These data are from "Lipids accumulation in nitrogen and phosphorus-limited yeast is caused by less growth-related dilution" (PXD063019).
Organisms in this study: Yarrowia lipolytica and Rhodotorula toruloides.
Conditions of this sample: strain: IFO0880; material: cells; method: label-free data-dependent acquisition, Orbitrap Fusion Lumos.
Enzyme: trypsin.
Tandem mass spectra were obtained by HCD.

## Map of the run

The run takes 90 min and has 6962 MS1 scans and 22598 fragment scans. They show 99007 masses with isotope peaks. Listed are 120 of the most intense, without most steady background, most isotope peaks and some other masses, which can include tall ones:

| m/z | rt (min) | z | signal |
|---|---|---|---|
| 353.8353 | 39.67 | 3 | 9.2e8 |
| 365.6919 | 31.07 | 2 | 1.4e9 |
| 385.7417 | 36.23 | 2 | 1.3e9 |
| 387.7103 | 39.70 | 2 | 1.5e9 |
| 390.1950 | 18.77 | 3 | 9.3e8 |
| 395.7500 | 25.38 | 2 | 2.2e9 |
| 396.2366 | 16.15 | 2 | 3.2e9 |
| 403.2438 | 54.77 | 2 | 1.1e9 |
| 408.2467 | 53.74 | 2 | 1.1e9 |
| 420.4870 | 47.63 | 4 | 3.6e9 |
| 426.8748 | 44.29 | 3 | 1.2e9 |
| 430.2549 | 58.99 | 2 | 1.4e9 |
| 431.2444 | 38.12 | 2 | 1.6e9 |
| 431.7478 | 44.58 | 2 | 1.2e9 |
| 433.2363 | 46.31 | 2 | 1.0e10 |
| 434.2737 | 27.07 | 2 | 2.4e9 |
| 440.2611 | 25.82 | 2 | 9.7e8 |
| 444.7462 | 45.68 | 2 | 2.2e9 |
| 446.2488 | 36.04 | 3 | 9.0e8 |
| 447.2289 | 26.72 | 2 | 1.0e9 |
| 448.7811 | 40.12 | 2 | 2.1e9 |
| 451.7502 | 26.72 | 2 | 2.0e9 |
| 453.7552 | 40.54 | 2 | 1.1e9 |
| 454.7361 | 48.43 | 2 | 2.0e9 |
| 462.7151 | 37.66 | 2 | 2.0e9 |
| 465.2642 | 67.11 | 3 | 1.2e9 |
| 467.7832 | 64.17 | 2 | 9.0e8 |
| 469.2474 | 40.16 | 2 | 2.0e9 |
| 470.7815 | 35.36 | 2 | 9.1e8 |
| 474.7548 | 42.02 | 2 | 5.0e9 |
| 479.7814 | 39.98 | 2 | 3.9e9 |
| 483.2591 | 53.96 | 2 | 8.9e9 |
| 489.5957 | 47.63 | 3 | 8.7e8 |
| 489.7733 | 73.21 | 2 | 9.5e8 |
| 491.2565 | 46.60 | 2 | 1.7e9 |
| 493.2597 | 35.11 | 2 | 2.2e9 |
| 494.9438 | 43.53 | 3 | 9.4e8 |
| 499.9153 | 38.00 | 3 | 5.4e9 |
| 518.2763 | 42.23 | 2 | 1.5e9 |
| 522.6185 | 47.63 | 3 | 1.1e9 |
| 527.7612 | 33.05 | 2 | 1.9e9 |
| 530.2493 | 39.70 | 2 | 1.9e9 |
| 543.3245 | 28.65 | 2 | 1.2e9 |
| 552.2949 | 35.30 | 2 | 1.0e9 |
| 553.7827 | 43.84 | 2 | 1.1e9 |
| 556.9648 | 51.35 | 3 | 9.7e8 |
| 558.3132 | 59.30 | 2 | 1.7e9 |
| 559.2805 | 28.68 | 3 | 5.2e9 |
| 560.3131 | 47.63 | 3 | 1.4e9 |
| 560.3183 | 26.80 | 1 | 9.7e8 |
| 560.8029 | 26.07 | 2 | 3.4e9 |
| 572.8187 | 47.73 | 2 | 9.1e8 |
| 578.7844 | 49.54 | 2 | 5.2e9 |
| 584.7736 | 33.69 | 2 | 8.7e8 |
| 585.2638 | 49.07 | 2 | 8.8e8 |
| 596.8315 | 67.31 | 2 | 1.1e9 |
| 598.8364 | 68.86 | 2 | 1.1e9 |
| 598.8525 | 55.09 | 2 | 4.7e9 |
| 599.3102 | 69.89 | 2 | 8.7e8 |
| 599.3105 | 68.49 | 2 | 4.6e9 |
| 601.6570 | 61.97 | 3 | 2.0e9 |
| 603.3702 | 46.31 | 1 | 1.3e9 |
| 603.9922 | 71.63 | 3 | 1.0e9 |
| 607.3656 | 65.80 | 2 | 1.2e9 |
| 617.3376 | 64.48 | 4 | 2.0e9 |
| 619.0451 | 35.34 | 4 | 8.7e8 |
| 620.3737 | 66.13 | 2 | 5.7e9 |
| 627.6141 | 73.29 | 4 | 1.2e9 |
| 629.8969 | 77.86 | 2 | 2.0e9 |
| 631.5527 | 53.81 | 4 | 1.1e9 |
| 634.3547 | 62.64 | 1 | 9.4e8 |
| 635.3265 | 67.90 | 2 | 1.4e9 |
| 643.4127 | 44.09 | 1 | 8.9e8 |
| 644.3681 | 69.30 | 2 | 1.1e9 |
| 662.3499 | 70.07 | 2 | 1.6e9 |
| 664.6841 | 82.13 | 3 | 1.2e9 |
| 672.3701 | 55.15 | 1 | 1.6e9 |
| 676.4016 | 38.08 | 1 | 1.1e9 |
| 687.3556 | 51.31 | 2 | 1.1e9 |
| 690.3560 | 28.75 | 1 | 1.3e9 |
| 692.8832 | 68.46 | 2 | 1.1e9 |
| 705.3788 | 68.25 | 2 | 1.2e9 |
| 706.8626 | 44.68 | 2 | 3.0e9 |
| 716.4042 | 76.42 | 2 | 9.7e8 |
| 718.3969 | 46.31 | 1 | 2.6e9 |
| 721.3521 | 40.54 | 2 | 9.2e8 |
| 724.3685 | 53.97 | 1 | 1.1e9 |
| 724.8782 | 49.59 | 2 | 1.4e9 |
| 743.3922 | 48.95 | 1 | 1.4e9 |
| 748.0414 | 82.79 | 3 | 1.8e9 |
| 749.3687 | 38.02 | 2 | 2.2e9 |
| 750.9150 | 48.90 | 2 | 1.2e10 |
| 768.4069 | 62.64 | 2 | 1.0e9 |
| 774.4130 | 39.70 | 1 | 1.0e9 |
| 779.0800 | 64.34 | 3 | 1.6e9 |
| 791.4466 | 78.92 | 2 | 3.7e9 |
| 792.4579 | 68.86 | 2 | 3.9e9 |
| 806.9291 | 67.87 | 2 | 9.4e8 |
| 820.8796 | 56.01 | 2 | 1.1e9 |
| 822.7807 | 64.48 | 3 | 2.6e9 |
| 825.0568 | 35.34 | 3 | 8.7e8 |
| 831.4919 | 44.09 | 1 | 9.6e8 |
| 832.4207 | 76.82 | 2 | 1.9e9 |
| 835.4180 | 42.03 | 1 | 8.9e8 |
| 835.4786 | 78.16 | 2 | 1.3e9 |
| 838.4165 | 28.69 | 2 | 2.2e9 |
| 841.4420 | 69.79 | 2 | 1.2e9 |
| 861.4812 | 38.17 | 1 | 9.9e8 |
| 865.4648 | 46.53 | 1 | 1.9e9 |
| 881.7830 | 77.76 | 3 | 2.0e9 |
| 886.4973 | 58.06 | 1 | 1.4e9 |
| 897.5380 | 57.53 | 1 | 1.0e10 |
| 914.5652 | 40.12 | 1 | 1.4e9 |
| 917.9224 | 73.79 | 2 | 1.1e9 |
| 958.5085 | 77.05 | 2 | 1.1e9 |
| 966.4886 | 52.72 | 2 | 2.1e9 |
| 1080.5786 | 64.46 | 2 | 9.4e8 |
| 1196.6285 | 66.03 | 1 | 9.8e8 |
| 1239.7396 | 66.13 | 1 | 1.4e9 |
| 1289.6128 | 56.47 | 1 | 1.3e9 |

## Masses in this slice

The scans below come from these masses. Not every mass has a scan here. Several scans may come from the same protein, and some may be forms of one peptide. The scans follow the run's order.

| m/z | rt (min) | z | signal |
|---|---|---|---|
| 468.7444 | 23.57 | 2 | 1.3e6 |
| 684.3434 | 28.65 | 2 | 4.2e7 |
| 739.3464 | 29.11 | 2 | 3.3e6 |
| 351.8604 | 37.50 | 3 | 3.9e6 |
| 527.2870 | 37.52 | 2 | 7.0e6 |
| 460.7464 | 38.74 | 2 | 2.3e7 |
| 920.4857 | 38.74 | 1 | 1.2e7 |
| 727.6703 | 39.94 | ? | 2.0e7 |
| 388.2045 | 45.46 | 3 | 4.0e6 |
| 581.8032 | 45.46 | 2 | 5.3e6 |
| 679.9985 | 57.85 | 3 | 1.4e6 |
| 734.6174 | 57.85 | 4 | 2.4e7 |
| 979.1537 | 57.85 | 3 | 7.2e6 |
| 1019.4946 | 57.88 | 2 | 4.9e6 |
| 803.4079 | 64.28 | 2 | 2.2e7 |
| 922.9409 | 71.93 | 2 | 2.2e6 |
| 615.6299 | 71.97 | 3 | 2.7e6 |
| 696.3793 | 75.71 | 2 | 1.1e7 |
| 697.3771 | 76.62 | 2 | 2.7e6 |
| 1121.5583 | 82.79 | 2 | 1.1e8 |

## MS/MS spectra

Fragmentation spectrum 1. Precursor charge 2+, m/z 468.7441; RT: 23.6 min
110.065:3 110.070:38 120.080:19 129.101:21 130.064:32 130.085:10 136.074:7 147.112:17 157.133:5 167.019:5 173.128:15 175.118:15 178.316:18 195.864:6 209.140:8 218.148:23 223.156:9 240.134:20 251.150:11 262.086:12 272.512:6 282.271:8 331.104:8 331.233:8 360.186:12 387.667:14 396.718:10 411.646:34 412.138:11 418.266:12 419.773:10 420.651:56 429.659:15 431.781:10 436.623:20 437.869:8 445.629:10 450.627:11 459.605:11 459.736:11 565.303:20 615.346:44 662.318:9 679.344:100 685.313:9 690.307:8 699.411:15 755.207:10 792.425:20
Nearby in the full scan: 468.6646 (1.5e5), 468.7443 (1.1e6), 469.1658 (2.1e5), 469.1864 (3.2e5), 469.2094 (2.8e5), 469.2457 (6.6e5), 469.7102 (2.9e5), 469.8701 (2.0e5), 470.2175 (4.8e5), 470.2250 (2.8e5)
What it could be:
1. GSINM(+15.99)SIAK (99%)
From: BY PROTMAP: gi|647398251|emb|CDR41975.1| RHTO0S06e08416g2_1 [Rhodosporidium toruloides] (FGENESH: predicted gene_3.517, A0A0K3CCC4)
Fragment assignments:
110.065 3 none
110.070 38 none
120.080 19 none
129.101 21 y1-H2O
130.064 32 none
130.085 10 y1-NH3
136.074 7 none
147.112 17 y1
157.133 5 none
167.019 5 none
173.128 15 none
175.118 15 none
178.316 18 none
195.864 6 none
209.140 8 none
218.148 23 y2
223.156 9 none
240.134 20 b3-H2O
251.150 11 none
262.086 12 none
272.512 6 none
282.271 8 none
331.104 8 none
331.233 8 y3
360.186 12 none
387.667 14 none
396.718 10 y7 2+
411.646 34 none
412.138 11 none
418.266 12 y4
419.773 10 none
420.651 56 none
429.659 15 none
431.781 10 none
436.623 20 none
437.869 8 none
445.629 10 none
450.627 11 none
459.605 11 none
459.736 11 precursor-H2O 2+
565.303 20 y5
615.346 44 y6-CH4SO
662.318 9 y6-NH3
679.344 100 y6
685.313 9 none
690.307 8 none
699.411 15 none
755.207 10 none
792.425 20 y7

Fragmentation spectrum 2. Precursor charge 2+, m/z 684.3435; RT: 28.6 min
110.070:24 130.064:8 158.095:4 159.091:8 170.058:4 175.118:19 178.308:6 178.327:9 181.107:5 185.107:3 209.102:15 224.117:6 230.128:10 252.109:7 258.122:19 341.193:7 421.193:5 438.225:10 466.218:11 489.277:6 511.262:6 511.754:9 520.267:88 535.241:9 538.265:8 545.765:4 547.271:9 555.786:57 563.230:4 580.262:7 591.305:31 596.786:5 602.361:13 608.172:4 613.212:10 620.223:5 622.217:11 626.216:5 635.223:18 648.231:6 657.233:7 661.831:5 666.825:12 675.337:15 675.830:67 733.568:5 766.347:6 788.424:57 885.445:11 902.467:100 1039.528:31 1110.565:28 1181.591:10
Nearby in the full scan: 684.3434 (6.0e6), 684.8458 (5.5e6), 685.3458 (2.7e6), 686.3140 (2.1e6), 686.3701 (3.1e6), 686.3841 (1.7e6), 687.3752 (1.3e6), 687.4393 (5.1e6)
What it could be:
1. WAAHNGEINTVR (99%)
From: Glutamate synthase [NADH] (FGENESH: predicted gene_8.25, A0A0K3CF34)
Fragment assignments:
110.070 24 imm(H)
130.064 8 none
158.095 4 y1-NH3
159.091 8 imm(W)
170.058 4 none
175.118 19 y1
178.308 6 none
178.327 9 none
181.107 5 int AH-CO
185.107 3 none
209.102 15 int AH
224.117 6 none
230.128 10 a2
252.109 7 int HN
258.122 19 b2
341.193 7 none
421.193 5 none
438.225 10 a4
466.218 11 b4
489.277 6 y4
511.262 6 y9-H2O 2+
511.754 9 y9-NH3 2+
520.267 88 y9 2+
535.241 9 none
538.265 8 none
545.765 4 none
547.271 9 y10-NH3 2+
555.786 57 y10 2+
563.230 4 b5-NH3
580.262 7 b5
591.305 31 y11 2+
596.786 5 none
602.361 13 y5
608.172 4 none
613.212 10 none
620.223 5 none
622.217 11 none
626.216 5 none
635.223 18 none
648.231 6 none
657.233 7 none
661.831 5 none
666.825 12 none
675.337 15 precursor-H2O 2+
675.830 67 precursor-NH3 2+
733.568 5 none
766.347 6 none
788.424 57 y7
885.445 11 y8-NH3
902.467 100 y8
1039.528 31 y9
1110.565 28 y10
1181.591 10 y11

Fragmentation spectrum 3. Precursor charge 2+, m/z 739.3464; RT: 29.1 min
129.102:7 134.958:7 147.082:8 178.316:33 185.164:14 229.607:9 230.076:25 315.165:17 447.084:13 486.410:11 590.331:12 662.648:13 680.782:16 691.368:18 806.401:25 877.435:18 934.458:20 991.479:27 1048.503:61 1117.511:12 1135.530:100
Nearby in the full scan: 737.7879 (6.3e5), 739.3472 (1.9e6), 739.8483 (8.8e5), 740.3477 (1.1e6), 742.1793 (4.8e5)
What it could be:
1. GGDISGGGADTGSGLTR (99%)
From: Proteophosphoglycan ppg4 (FGENESH: predicted gene_3.478, A0A0K3CG42)
Fragment assignments:
129.102 7 none
134.958 7 none
147.082 8 none
178.316 33 none
185.164 14 none
229.607 9 none
230.076 25 b3
315.165 17 int ISGG
447.084 13 none
486.410 11 none
590.331 12 y6
662.648 13 none
680.782 16 none
691.368 18 y7
806.401 25 y8
877.435 18 y9
934.458 20 y10
991.479 27 y11
1048.503 61 y12
1117.511 12 y13-H2O
1135.530 100 y13

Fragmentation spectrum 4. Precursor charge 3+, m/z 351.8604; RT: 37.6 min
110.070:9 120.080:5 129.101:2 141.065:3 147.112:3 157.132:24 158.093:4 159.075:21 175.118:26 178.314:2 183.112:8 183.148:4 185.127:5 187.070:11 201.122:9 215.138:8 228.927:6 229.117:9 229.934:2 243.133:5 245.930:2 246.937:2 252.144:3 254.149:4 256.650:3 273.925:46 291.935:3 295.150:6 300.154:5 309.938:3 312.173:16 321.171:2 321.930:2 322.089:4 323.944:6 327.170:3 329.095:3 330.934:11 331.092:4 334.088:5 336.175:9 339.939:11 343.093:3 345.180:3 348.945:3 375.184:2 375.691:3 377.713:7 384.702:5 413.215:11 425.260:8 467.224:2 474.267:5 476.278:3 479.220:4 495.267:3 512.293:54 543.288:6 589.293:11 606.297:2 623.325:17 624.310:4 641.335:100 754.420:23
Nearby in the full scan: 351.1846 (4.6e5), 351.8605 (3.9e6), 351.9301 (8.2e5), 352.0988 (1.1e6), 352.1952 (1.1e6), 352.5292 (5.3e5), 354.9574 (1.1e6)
What it could be:
1. IDAIESLHR (99%)
From: AAA protein C-terminal winged helix domain-containing protein (FGENESH: predicted gene_2.458, A0A0K3C976)
Fragment assignments:
110.070 9 imm(H)
120.080 5 none
129.101 2 none
141.065 3 none
147.112 3 none
157.132 24 int AI-CO
158.093 4 y1-NH3
159.075 21 int DA-CO
175.118 26 y1
178.314 2 none
183.112 8 none
183.148 4 none
185.127 5 int AI
187.070 11 int DA
201.122 9 a2
215.138 8 int IE-CO
228.927 6 none
229.117 9 b2
229.934 2 none
243.133 5 int IE
245.930 2 none
246.937 2 none
252.144 3 y6 3+
254.149 4 none
256.650 3 y4 2+
273.925 46 none
291.935 3 none
295.150 6 y2-NH3
300.154 5 b3
309.938 3 none
312.173 16 y2
321.171 2 y5 2+
321.930 2 none
322.089 4 none
323.944 6 none
327.170 3 none
329.095 3 none
330.934 11 none
331.092 4 none
334.088 5 none
336.175 9 none
339.939 11 none
343.093 3 none
345.180 3 none
348.945 3 none
375.184 2 none
375.691 3 none
377.713 7 y6 2+
384.702 5 none
413.215 11 none
425.260 8 y3
467.224 2 int ESLH
474.267 5 none
476.278 3 none
479.220 4 none
495.267 3 y4-NH3
512.293 54 y4
543.288 6 none
589.293 11 none
606.297 2 none
623.325 17 y5-H2O
624.310 4 y5-NH3
641.335 100 y5
754.420 23 y6

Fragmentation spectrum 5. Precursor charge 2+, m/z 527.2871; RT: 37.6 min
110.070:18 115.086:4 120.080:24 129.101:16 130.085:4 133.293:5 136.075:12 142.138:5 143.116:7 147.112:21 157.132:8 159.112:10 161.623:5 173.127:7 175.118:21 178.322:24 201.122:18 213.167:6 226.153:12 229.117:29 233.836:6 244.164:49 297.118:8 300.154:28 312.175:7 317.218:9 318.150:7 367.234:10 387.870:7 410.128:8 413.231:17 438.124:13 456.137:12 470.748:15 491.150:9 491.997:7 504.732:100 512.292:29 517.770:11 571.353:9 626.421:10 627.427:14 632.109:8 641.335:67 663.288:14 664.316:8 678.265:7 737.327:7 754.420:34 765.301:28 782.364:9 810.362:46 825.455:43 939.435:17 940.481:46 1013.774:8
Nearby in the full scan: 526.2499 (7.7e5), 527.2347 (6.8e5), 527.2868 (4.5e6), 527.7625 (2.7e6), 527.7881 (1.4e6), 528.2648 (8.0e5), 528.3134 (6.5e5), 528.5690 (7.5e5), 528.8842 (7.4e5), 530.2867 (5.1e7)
Same neutral mass as scan 4, in a different charge state and at about the same time. The peaks in common include scan 4's b2, b3, y1, y2, y4, y5 and y6.
What it could be:
1. IDAIESLHR (99%)
From: AAA protein C-terminal winged helix domain-containing protein (FGENESH: predicted gene_2.458, A0A0K3C976)
Fragment assignments:
110.070 18 imm(H)
115.086 4 none
120.080 24 none
129.101 16 none
130.085 4 none
133.293 5 none
136.075 12 none
142.138 5 none
143.116 7 none
147.112 21 none
157.132 8 none
159.112 10 none
161.623 5 none
173.127 7 none
175.118 21 y1
178.322 24 none
201.122 18 a2
213.167 6 none
226.153 12 none
229.117 29 b2
233.836 6 none
244.164 49 none
297.118 8 none
300.154 28 b3
312.175 7 y2
317.218 9 none
318.150 7 none
367.234 10 none
387.870 7 none
410.128 8 none
413.231 17 y7 2+
438.124 13 none
456.137 12 none
470.748 15 y8 2+
491.150 9 none
491.997 7 none
504.732 100 none
512.292 29 y4
517.770 11 none
571.353 9 none
626.421 10 none
627.427 14 none
632.109 8 none
641.335 67 y5
663.288 14 none
664.316 8 none
678.265 7 none
737.327 7 none
754.420 34 y6
765.301 28 none
782.364 9 none
810.362 46 none
825.455 43 y7
939.435 17 none
940.481 46 y8
1013.774 8 none

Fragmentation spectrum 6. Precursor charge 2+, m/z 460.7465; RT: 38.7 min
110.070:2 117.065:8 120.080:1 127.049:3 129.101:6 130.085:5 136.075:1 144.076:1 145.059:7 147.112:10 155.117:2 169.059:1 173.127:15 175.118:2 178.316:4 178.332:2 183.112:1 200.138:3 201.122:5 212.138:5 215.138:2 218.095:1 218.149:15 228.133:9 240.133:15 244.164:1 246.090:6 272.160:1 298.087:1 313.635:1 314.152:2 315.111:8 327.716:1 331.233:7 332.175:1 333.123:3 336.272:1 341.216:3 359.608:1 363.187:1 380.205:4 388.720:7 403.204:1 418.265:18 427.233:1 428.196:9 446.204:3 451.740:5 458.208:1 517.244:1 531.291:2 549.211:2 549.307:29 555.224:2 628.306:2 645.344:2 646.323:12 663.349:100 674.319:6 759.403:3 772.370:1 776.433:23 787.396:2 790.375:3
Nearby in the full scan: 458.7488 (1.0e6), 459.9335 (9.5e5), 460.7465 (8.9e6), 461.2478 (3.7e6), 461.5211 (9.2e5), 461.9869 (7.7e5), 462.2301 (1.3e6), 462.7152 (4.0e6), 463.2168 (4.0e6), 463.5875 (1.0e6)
Compared with scan 1, this peptide measures about 16.00 Da lighter. Shared peaks include that scan's y1, y2, y3 and y4. Moved by the same mass, divided by the ion's charge: scan 1's y5 to 549.31, y6 to 663.35, y7 to 776.43, y7 2+ to 388.72.
What it could be:
1. GSINMSIAK (99%)
From: BY PROTMAP: gi|647398251|emb|CDR41975.1| RHTO0S06e08416g2_1 [Rhodosporidium toruloides] (FGENESH: predicted gene_3.517, A0A0K3CCC4)
Fragment assignments:
110.070 2 none
117.065 8 a2
120.080 1 none
127.049 3 b2-H2O
129.101 6 y1-H2O
130.085 5 y1-NH3
136.075 1 none
144.076 1 none
145.059 7 b2
147.112 10 y1
155.117 2 none
169.059 1 none
173.127 15 none
175.118 2 none
178.316 4 none
178.332 2 none
183.112 1 none
200.138 3 y2-H2O
201.122 5 y2-NH3
212.138 5 none
215.138 2 none
218.095 1 int NM-CO
218.149 15 y2
228.133 9 int IN
240.133 15 b3-H2O
244.164 1 none
246.090 6 int NM
272.160 1 int SIA
298.087 1 none
313.635 1 none
314.152 2 none
315.111 8 int NMS-H2O
327.716 1 none
331.233 7 y3
332.175 1 y6 2+
333.123 3 int NMS
336.272 1 none
341.216 3 none
359.608 1 none
363.187 1 none
380.205 4 y7-NH3 2+
388.720 7 y7 2+
403.204 1 none
418.265 18 y4
427.233 1 none
428.196 9 none
446.204 3 int SINM
451.740 5 precursor-H2O 2+
458.208 1 none
517.244 1 none
531.291 2 y5-H2O
549.211 2 none
549.307 29 y5
555.224 2 none
628.306 2 none
645.344 2 y6-H2O
646.323 12 y6-NH3
663.349 100 y6
674.319 6 none
759.403 3 y7-NH3
772.370 1 none
776.433 23 y7
787.396 2 none
790.375 3 none

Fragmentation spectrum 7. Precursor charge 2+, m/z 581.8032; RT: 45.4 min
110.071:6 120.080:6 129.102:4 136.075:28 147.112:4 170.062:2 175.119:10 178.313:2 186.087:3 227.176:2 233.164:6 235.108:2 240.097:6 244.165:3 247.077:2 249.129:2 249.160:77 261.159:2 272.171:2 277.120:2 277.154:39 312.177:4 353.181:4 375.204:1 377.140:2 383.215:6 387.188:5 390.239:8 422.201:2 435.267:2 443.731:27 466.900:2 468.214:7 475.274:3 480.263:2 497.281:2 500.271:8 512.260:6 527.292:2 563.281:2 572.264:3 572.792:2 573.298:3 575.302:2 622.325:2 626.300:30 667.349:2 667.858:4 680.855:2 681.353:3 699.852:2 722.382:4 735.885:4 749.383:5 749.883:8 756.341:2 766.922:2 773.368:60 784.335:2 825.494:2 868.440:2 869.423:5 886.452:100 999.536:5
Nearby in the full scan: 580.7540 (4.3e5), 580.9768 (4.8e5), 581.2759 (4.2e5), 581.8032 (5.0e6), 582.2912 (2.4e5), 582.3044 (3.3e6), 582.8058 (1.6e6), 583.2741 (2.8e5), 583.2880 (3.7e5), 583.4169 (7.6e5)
What it could be:
1. YILFNEAHR (99%)
From: BY PROTMAP: gi|472586483|gb|EMS24002.1| MAGE family protein [Rhodosporidium toruloides NP11] gi|647397887|emb|CDR41275.1| RHTO0S06e00232g1_1 [Rhodosporidium toruloides] (FGENESH: predicted gene_2.6, A0A0K3CCT3)
Fragment assignments:
110.071 6 imm(H)
120.080 6 imm(F)
129.102 4 none
136.075 28 imm(Y)
147.112 4 none
170.062 2 none
175.119 10 y1
178.313 2 none
186.087 3 none
227.176 2 int IL
233.164 6 int LF-CO
235.108 2 none
240.097 6 none
244.165 3 none
247.077 2 none
249.129 2 none
249.160 77 a2
261.159 2 int LF
272.171 2 none
277.120 2 none
277.154 39 b2
312.177 4 y2
353.181 4 none
375.204 1 int LFN
377.140 2 none
383.215 6 y3
387.188 5 y6 2+
390.239 8 b3
422.201 2 none
435.267 2 none
443.731 27 y7 2+
466.900 2 none
468.214 7 none
475.274 3 none
480.263 2 none
497.281 2 none
500.271 8 y8 2+
512.260 6 y4
527.292 2 none
563.281 2 none
572.264 3 none
572.792 2 precursor-H2O 2+
573.298 3 none
575.302 2 none
622.325 2 none
626.300 30 y5
667.349 2 none
667.858 4 none
680.855 2 none
681.353 3 none
699.852 2 none
722.382 4 none
735.885 4 none
749.383 5 none
749.883 8 none
756.341 2 y6-NH3
766.922 2 none
773.368 60 y6
784.335 2 none
825.494 2 none
868.440 2 y7-H2O
869.423 5 y7-NH3
886.452 100 y7
999.536 5 y8

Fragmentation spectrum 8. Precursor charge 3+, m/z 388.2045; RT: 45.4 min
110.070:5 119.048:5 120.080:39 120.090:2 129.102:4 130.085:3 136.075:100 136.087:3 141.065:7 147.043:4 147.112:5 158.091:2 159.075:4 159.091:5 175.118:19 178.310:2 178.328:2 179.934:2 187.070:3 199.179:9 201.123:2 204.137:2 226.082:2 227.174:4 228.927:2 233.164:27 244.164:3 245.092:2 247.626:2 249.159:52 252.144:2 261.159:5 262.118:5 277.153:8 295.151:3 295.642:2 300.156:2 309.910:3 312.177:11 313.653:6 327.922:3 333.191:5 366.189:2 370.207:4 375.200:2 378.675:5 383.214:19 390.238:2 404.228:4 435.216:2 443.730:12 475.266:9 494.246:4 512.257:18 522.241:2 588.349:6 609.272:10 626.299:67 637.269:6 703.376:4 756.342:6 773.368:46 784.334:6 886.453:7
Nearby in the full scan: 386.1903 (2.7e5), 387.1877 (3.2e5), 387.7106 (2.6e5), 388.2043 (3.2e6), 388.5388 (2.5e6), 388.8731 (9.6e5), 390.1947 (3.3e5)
Same neutral mass as scan 7, at another charge and at about the same time. Recurring here: scan 7's y1, y2, y3, y4, y5, y6, y7 and y7 2+.
What it could be:
1. YILFNEAHR (99%)
From: BY PROTMAP: gi|472586483|gb|EMS24002.1| MAGE family protein [Rhodosporidium toruloides NP11] gi|647397887|emb|CDR41275.1| RHTO0S06e00232g1_1 [Rhodosporidium toruloides] (FGENESH: predicted gene_2.6, A0A0K3CCT3)
Fragment assignments:
110.070 5 imm(H)
119.048 5 none
120.080 39 imm(F)
120.090 2 none
129.102 4 none
130.085 3 none
136.075 100 imm(Y)
136.087 3 none
141.065 7 none
147.043 4 none
147.112 5 none
158.091 2 y1-NH3
159.075 4 none
159.091 5 none
175.118 19 y1
178.310 2 none
178.328 2 none
179.934 2 none
187.070 3 none
199.179 9 int IL-CO
201.123 2 none
204.137 2 none
226.082 2 none
227.174 4 int IL
228.927 2 none
233.164 27 int LF-CO
244.164 3 none
245.092 2 none
247.626 2 y4-H2O 2+
249.159 52 a2
252.144 2 none
261.159 5 int LF
262.118 5 int FN
277.153 8 b2
295.151 3 y2-NH3
295.642 2 none
300.156 2 none
309.910 3 none
312.177 11 y2
313.653 6 y5 2+
327.922 3 none
333.191 5 none
366.189 2 y3-NH3
370.207 4 none
375.200 2 int LFN
378.675 5 y6-NH3 2+
383.214 19 y3
390.238 2 b3
404.228 4 none
435.216 2 y7-NH3 2+
443.730 12 y7 2+
475.266 9 none
494.246 4 y4-H2O
512.257 18 y4
522.241 2 none
588.349 6 none
609.272 10 y5-NH3
626.299 67 y5
637.269 6 none
703.376 4 none
756.342 6 y6-NH3
773.368 46 y6
784.334 6 none
886.453 7 y7

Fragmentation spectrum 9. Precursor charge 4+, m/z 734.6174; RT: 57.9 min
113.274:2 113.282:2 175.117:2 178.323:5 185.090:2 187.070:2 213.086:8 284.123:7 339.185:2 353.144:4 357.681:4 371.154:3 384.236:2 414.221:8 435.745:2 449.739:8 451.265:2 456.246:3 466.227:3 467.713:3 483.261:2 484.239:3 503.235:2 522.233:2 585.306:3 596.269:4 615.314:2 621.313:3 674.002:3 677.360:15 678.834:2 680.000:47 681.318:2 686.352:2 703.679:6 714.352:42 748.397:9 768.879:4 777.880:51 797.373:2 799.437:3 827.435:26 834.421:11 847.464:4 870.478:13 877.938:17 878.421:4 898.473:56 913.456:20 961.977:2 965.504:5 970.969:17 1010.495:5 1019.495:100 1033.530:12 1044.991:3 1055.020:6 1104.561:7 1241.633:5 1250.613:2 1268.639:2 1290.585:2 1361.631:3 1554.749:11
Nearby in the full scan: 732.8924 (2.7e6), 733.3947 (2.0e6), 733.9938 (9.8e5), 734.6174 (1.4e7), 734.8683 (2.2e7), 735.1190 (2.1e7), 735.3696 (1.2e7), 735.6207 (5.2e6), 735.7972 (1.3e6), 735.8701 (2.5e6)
What it could be:
1. RAGVGSGELAPDASLPTDHAGEVAPEYIR (99%)
From: BY PROTMAP: gi|647398251|emb|CDR41975.1| RHTO0S06e08416g2_1 [Rhodosporidium toruloides] (FGENESH: predicted gene_3.517, A0A0K3CCC4)
Fragment assignments:
113.274 2 none
113.282 2 none
175.117 2 y1
178.323 5 none
185.090 2 int PD-CO
187.070 2 int GE
213.086 8 int PD
284.123 7 int APD
339.185 2 y5 2+
353.144 4 none
357.681 4 b8 2+
371.154 3 int PDAS
384.236 2 b4
414.221 8 b9 2+
435.745 2 none
449.739 8 b10 2+
451.265 2 y3
456.246 3 none
466.227 3 none
467.713 3 none
483.261 2 none
484.239 3 int PDASL
503.235 2 none
522.233 2 int PTDHA
585.306 3 b7
596.269 4 none
615.314 2 none
621.313 3 y11 2+
674.002 3 none
677.360 15 y5
678.834 2 y12 2+
680.000 47 y19 3+
681.318 2 none
686.352 2 a8
703.679 6 y20 3+
714.352 42 b8
748.397 9 y6
768.879 4 y14-H2O 2+
777.880 51 y14 2+
797.373 2 none
799.437 3 a9
827.435 26 b9
834.421 11 y15 2+
847.464 4 y7
870.478 13 a10
877.938 17 y16 2+
878.421 4 none
898.473 56 b10
913.456 20 y17 2+
961.977 2 none
965.504 5 none
970.969 17 y18 2+
1010.495 5 y19-H2O 2+
1019.495 100 y19 2+
1033.530 12 y9
1044.991 3 b22 2+
1055.020 6 y20 2+
1104.561 7 y10
1241.633 5 y11
1250.613 2 b14-H2O
1268.639 2 none
1290.585 2 none
1361.631 3 none
1554.749 11 y14

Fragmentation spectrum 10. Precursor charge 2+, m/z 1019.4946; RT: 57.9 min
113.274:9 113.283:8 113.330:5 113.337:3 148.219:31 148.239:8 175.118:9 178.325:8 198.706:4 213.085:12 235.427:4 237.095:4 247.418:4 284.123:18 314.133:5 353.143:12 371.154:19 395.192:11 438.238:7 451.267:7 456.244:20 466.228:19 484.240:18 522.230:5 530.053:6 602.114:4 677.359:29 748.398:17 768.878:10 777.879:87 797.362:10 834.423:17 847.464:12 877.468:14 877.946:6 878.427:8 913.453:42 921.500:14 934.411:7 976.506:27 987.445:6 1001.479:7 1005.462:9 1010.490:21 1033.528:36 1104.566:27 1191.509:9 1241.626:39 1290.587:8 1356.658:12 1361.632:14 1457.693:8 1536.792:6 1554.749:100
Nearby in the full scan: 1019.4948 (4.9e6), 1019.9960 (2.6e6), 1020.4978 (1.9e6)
Against scan 9, this peptide measures about 897.47 Da lighter. The two peak together, so the shorter may have broken off the longer in the ion source. The peaks in common include that scan's y9, y10, y11, y14, y14 2+, y15 2+, y16 2+ and y17 2+.
What it could be:
1. PDASLPTDHAGEVAPEYIR (99%)
From: BY PROTMAP: gi|647398251|emb|CDR41975.1| RHTO0S06e08416g2_1 [Rhodosporidium toruloides] (FGENESH: predicted gene_3.517, A0A0K3CCC4)
Fragment assignments:
113.274 9 none
113.283 8 none
113.330 5 none
113.337 3 none
148.219 31 none
148.239 8 none
175.118 9 y1
178.325 8 none
198.706 4 none
213.085 12 b2
235.427 4 none
237.095 4 none
247.418 4 none
284.123 18 b3
314.133 5 int PTD
353.143 12 b4-H2O
371.154 19 b4
395.192 11 none
438.238 7 none
451.267 7 y3
456.244 20 a5
466.228 19 b5-H2O
484.240 18 b5
522.230 5 int PTDHA
530.053 6 none
602.114 4 none
677.359 29 y5
748.398 17 y6
768.878 10 y14-H2O 2+
777.879 87 y14 2+
797.362 10 b8
834.423 17 y15 2+
847.464 12 y7
877.468 14 none
877.946 6 y16 2+
878.427 8 none
913.453 42 y17 2+
921.500 14 none
934.411 7 b9
976.506 27 y8
987.445 6 b10-H2O
1001.479 7 none
1005.462 9 b10
1010.490 21 precursor-H2O 2+
1033.528 36 y9
1104.566 27 y10
1191.509 9 b12
1241.626 39 y11
1290.587 8 b13
1356.658 12 y12
1361.632 14 b14
1457.693 8 y13
1536.792 6 none
1554.749 100 y14

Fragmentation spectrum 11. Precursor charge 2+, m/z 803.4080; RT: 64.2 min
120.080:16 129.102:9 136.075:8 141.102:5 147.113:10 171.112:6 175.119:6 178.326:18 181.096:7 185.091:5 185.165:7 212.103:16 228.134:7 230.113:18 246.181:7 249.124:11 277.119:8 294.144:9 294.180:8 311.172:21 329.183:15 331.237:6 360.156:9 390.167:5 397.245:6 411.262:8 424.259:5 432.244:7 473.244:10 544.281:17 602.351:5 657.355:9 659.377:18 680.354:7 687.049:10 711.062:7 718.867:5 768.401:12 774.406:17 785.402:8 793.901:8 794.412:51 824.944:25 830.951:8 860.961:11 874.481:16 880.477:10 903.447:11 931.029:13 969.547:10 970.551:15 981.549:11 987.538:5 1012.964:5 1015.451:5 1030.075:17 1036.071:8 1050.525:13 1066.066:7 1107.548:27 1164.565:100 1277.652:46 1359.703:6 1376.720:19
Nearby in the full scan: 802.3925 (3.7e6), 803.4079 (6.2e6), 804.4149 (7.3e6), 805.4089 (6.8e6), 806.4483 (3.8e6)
What it could be:
1. QTVIGGFEDGGLGEVK (65%)
2. QTVLGGFEDGGLGEVK (35%)
Mass alone cannot separate the I and L versions.
From: glucan 1,4-alpha-glucosidase (AAT19DRAFT_14743, A0A2T0A8P9)
Fragment assignments under the best match:
120.080 16 imm(F)
129.102 9 y1-H2O
136.075 8 none
141.102 5 none
147.113 10 y1
171.112 6 int IG
175.119 6 none
178.326 18 none
181.096 7 none
185.091 5 none
185.165 7 none
212.103 16 b2-H2O
228.134 7 int IGG
230.113 18 b2
246.181 7 y2
249.124 11 int FE-CO
277.119 8 int FE
294.144 9 none
294.180 8 none
311.172 21 b3-H2O
329.183 15 b3
331.237 6 none
360.156 9 none
390.167 5 none
397.245 6 none
411.262 8 none
424.259 5 b4-H2O
432.244 7 y4
473.244 10 none
544.281 17 none
602.351 5 y6
657.355 9 none
659.377 18 y7
680.354 7 y14-NH3 2+
687.049 10 none
711.062 7 none
718.867 5 none
768.401 12 none
774.406 17 y8
785.402 8 none
793.901 8 none
794.412 51 precursor-H2O 2+
824.944 25 none
830.951 8 none
860.961 11 none
874.481 16 none
880.477 10 none
903.447 11 y9
931.029 13 none
969.547 10 none
970.551 15 none
981.549 11 none
987.538 5 none
1012.964 5 none
1015.451 5 none
1030.075 17 none
1036.071 8 none
1050.525 13 y10
1066.066 7 none
1107.548 27 y11
1164.565 100 y12
1277.652 46 y13
1359.703 6 y14-NH3
1376.720 19 y14

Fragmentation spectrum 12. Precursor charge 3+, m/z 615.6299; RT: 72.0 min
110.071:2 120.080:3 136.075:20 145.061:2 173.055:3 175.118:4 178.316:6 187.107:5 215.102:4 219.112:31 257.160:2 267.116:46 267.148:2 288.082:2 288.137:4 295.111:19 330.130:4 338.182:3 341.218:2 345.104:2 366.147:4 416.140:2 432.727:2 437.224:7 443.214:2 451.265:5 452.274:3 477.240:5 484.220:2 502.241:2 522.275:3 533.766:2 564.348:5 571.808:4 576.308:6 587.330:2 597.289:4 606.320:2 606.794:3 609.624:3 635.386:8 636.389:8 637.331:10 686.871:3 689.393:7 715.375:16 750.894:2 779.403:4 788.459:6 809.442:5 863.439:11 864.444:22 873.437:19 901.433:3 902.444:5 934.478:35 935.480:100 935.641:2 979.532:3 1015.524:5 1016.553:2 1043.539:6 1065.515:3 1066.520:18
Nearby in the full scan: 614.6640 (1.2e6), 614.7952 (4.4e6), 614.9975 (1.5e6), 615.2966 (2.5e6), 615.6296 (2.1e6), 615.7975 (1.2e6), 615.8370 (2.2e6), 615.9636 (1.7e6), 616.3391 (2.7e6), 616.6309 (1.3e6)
What it could be:
1. DGDGAGVMVGLPHAFM(+15.99)VR (99%)
From: Glutamate synthase [NADH] (FGENESH: predicted gene_8.25, A0A0K3CF34)
Fragment assignments:
110.071 2 imm(H)
120.080 3 imm(F)
136.075 20 none
145.061 2 a2
173.055 3 b2
175.118 4 y1
178.316 6 none
187.107 5 none
215.102 4 none
219.112 31 none
257.160 2 y2-NH3
267.116 46 none
267.148 2 none
288.082 2 b3
288.137 4 none
295.111 19 none
330.130 4 none
338.182 3 none
341.218 2 none
345.104 2 b4
366.147 4 none
416.140 2 b5
432.727 2 none
437.224 7 y7 2+
443.214 2 none
451.265 5 none
452.274 3 none
477.240 5 none
484.220 2 none
502.241 2 none
522.275 3 y9 2+
533.766 2 none
564.348 5 none
571.808 4 y10 2+
576.308 6 none
587.330 2 none
597.289 4 none
606.320 2 none
606.794 3 none
609.624 3 precursor-H2O 3+
635.386 8 none
636.389 8 none
637.331 10 y11 2+
686.871 3 y12 2+
689.393 7 none
715.375 16 y13 2+
750.894 2 y14 2+
779.403 4 y15 2+
788.459 6 none
809.442 5 y7-CH4SO
863.439 11 none
864.444 22 none
873.437 19 y7
901.433 3 none
902.444 5 none
934.478 35 none
935.480 100 none
935.641 2 none
979.532 3 none
1015.524 5 none
1016.553 2 none
1043.539 6 y9
1065.515 3 none
1066.520 18 none

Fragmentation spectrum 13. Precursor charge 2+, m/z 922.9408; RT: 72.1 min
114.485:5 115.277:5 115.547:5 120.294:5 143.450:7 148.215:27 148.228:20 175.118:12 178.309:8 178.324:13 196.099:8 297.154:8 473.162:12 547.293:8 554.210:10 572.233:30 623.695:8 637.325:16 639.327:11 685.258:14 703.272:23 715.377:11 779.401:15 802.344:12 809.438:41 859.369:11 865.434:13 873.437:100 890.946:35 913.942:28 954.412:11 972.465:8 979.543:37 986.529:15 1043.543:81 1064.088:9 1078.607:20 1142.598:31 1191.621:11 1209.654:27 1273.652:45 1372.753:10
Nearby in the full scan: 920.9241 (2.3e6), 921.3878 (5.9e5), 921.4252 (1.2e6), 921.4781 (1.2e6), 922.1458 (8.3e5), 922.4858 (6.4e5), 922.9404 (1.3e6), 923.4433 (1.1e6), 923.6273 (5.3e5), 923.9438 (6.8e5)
Same neutral mass as scan 12, in a different charge state and at about the same time. Shared peaks include scan 12's y1, y7, y9, y11 2+, y13 2+ and y15 2+.
What it could be:
1. DGDGAGVMVGLPHAFM(+15.99)VR (99%)
From: Glutamate synthase [NADH] (FGENESH: predicted gene_8.25, A0A0K3CF34)
Fragment assignments:
114.485 5 none
115.277 5 none
115.547 5 none
120.294 5 none
143.450 7 none
148.215 27 none
148.228 20 none
175.118 12 y1
178.309 8 none
178.324 13 none
196.099 8 none
297.154 8 none
473.162 12 b6
547.293 8 none
554.210 10 b7-H2O
572.233 30 b7
623.695 8 none
637.325 16 y11 2+
639.327 11 y5
685.258 14 b8-H2O
703.272 23 b8
715.377 11 y13 2+
779.401 15 y15 2+
802.344 12 b9
809.438 41 y7-CH4SO
859.369 11 b10
865.434 13 y17 2+
873.437 100 y7
890.946 35 precursor-CH4SO 2+
913.942 28 precursor-H2O 2+
954.412 11 none
972.465 8 b11
979.543 37 y9-CH4SO
986.529 15 y8
1043.543 81 y9
1064.088 9 none
1078.607 20 none
1142.598 31 y10
1191.621 11 none
1209.654 27 y11-CH4SO
1273.652 45 y11
1372.753 10 none

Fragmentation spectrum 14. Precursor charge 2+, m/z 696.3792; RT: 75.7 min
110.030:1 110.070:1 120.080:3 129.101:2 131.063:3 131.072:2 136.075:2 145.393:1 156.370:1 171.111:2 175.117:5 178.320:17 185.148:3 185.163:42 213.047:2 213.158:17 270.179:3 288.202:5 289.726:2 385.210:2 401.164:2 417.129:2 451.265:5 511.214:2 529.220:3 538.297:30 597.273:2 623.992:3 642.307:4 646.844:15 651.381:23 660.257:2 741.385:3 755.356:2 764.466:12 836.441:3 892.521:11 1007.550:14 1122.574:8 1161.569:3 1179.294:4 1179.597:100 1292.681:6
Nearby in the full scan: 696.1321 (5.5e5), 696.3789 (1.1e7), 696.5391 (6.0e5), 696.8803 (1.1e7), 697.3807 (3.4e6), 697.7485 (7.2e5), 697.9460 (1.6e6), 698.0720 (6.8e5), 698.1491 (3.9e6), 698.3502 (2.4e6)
What it could be:
1. VLGDDQLISYLR (99%)
From: BY PROTMAP: gi|472586483|gb|EMS24002.1| MAGE family protein [Rhodosporidium toruloides NP11] gi|647397887|emb|CDR41275.1| RHTO0S06e00232g1_1 [Rhodosporidium toruloides] (FGENESH: predicted gene_2.6, A0A0K3CCT3)
Fragment assignments:
110.030 1 none
110.070 1 none
120.080 3 none
129.101 2 none
131.063 3 none
131.072 2 none
136.075 2 imm(Y)
145.393 1 none
156.370 1 none
171.111 2 int LG
175.117 5 y1
178.320 17 none
185.148 3 none
185.163 42 a2
213.047 2 none
213.158 17 b2
270.179 3 b3
288.202 5 y2
289.726 2 none
385.210 2 b4
401.164 2 int LGDD
417.129 2 none
451.265 5 y3
511.214 2 none
529.220 3 none
538.297 30 y4
597.273 2 none
623.992 3 none
642.307 4 none
646.844 15 y11 2+
651.381 23 y5
660.257 2 none
741.385 3 none
755.356 2 none
764.466 12 y6
836.441 3 b8-H2O
892.521 11 y7
1007.550 14 y8
1122.574 8 y9
1161.569 3 none
1179.294 4 none
1179.597 100 y10
1292.681 6 y11

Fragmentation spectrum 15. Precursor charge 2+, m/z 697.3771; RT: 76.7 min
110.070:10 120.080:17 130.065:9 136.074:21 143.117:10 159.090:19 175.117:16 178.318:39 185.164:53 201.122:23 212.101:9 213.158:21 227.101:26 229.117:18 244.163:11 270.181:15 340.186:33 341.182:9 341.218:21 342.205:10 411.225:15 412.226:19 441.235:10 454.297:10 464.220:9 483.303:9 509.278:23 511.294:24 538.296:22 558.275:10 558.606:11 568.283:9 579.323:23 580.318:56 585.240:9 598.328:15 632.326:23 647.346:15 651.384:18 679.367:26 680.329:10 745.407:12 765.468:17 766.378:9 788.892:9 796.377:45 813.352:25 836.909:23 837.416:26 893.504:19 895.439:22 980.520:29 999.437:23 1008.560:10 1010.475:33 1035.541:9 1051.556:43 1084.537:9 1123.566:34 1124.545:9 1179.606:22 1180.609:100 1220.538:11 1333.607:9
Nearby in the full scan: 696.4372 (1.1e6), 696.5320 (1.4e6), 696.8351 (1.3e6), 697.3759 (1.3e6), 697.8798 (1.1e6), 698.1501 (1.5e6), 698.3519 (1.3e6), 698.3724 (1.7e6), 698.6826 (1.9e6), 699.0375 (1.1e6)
What it could be:
1. VLGDDQ(+0.98)LISYLR isolated at M+1 (40%)
2. DLIASSNIGFISR isolated at M+1 (15%)
3. VLGDDQLISYLR isolated at M+2 (10%)
From: BY PROTMAP: gi|472586483|gb|EMS24002.1| MAGE family protein [Rhodosporidium toruloides NP11] gi|647397887|emb|CDR41275.1| RHTO0S06e00232g1_1 [Rhodosporidium toruloides] (FGENESH: predicted gene_2.6, A0A0K3CCT3), if the peptide is right
Fragment assignments under the best match:
110.070 10 none
120.080 17 none
130.065 9 none
136.074 21 imm(Y)
143.117 10 none
159.090 19 none
175.117 16 y1
178.318 39 none
185.164 53 a2
201.122 23 none
212.101 9 none
213.158 21 b2
227.101 26 none
229.117 18 none
244.163 11 none
270.181 15 b3
340.186 33 none
341.182 9 none
341.218 21 none
342.205 10 none
411.225 15 none
412.226 19 none
441.235 10 none
454.297 10 none
464.220 9 none
483.303 9 none
509.278 23 none
511.294 24 none
538.296 22 y4
558.275 10 none
558.606 11 none
568.283 9 none
579.323 23 none
580.318 56 none
585.240 9 none
598.328 15 none
632.326 23 none
647.346 15 y11 2+
651.384 18 y5
679.367 26 none
680.329 10 none
745.407 12 none
765.468 17 none
766.378 9 none
788.892 9 none
796.377 45 none
813.352 25 none
836.909 23 none
837.416 26 none
893.504 19 y7
895.439 22 none
980.520 29 none
999.437 23 none
1008.560 10 none
1010.475 33 none
1035.541 9 none
1051.556 43 none
1084.537 9 none
1123.566 34 y9
1124.545 9 none
1179.606 22 none
1180.609 100 none
1220.538 11 none
1333.607 9 none

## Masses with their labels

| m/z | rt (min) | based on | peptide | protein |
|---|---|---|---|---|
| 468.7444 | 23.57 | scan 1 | GSINM(+15.99)SIAK | BY PROTMAP: gi|647398251|emb|CDR41975.1| RHTO0S06e08416g2_1 [Rhodosporidium toruloides] (A0A0K3CCC4) |
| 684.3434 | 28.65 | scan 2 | WAAHNGEINTVR | Glutamate synthase [NADH] (A0A0K3CF34) |
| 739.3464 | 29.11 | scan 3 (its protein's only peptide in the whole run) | GGDISGGGADTGSGLTR | Proteophosphoglycan ppg4 (A0A0K3CG42) (rests on one peptide) |
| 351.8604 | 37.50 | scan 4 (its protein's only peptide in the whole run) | IDAIESLHR | AAA protein C-terminal winged helix domain-containing protein (A0A0K3C976) (rests on one peptide) |
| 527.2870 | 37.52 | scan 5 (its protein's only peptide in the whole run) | IDAIESLHR | AAA protein C-terminal winged helix domain-containing protein (A0A0K3C976) (rests on one peptide) |
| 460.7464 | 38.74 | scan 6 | GSINMSIAK | BY PROTMAP: gi|647398251|emb|CDR41975.1| RHTO0S06e08416g2_1 [Rhodosporidium toruloides] (A0A0K3CCC4) |
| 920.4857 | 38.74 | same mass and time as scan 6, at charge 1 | GSINMSIAK | BY PROTMAP: gi|647398251|emb|CDR41975.1| RHTO0S06e08416g2_1 [Rhodosporidium toruloides] (A0A0K3CCC4) |
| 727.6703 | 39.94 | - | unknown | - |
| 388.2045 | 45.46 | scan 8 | YILFNEAHR | BY PROTMAP: gi|472586483|gb|EMS24002.1| MAGE family protein [Rhodosporidium toruloides NP11] gi|647397887|emb|CDR41275.1| RHTO0S06e00232g1_1 [Rhodosporidium toruloides] (A0A0K3CCT3) |
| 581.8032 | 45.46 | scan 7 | YILFNEAHR | BY PROTMAP: gi|472586483|gb|EMS24002.1| MAGE family protein [Rhodosporidium toruloides NP11] gi|647397887|emb|CDR41275.1| RHTO0S06e00232g1_1 [Rhodosporidium toruloides] (A0A0K3CCT3) |
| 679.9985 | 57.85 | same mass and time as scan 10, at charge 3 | PDASLPTDHAGEVAPEYIR | BY PROTMAP: gi|647398251|emb|CDR41975.1| RHTO0S06e08416g2_1 [Rhodosporidium toruloides] (A0A0K3CCC4) |
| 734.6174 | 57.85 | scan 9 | RAGVGSGELAPDASLPTDHAGEVAPEYIR | BY PROTMAP: gi|647398251|emb|CDR41975.1| RHTO0S06e08416g2_1 [Rhodosporidium toruloides] (A0A0K3CCC4) |
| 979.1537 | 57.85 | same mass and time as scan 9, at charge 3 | RAGVGSGELAPDASLPTDHAGEVAPEYIR | BY PROTMAP: gi|647398251|emb|CDR41975.1| RHTO0S06e08416g2_1 [Rhodosporidium toruloides] (A0A0K3CCC4) |
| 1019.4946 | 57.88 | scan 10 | PDASLPTDHAGEVAPEYIR | BY PROTMAP: gi|647398251|emb|CDR41975.1| RHTO0S06e08416g2_1 [Rhodosporidium toruloides] (A0A0K3CCC4) |
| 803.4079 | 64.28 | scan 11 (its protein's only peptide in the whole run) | QTVIGGFEDGGLGEVK (I or L uncertain) | glucan 1,4-alpha-glucosidase (A0A2T0A8P9) (rests on one peptide) |
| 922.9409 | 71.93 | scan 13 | DGDGAGVMVGLPHAFM(+15.99)VR | Glutamate synthase [NADH] (A0A0K3CF34) |
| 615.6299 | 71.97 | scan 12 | DGDGAGVMVGLPHAFM(+15.99)VR | Glutamate synthase [NADH] (A0A0K3CF34) |
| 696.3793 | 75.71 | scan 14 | VLGDDQLISYLR | BY PROTMAP: gi|472586483|gb|EMS24002.1| MAGE family protein [Rhodosporidium toruloides NP11] gi|647397887|emb|CDR41275.1| RHTO0S06e00232g1_1 [Rhodosporidium toruloides] (A0A0K3CCT3) |
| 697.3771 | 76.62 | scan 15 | VLGDDQ(+0.98)LISYLR isolated at M+1 (only a guess) | BY PROTMAP: gi|472586483|gb|EMS24002.1| MAGE family protein [Rhodosporidium toruloides NP11] gi|647397887|emb|CDR41275.1| RHTO0S06e00232g1_1 [Rhodosporidium toruloides] (A0A0K3CCT3), if the peptide is right |
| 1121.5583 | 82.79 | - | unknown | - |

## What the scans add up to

- Scans 1, 6, 9 and 10: 3 peptides of BY PROTMAP: gi|647398251|emb|CDR41975.1| RHTO0S06e08416g2_1 [Rhodosporidium toruloides] (FGENESH: predicted gene_3.517, A0A0K3CCC4). These scans cover residues 409-417 and 1068-1096 of its 1237 residues.
- Scans 2, 12 and 13: 2 peptides of Glutamate synthase [NADH] (FGENESH: predicted gene_8.25, A0A0K3CF34). These scans cover residues 118-135 and 323-334 of its 2169 residues.
- Scans 7, 8 and 14: 2 peptides of BY PROTMAP: gi|472586483|gb|EMS24002.1| MAGE family protein [Rhodosporidium toruloides NP11] gi|647397887|emb|CDR41275.1| RHTO0S06e00232g1_1 [Rhodosporidium toruloides] (FGENESH: predicted gene_2.6, A0A0K3CCT3). These scans cover residues 101-109 and 259-270 of its 425 residues. Scan 15 may belong here too.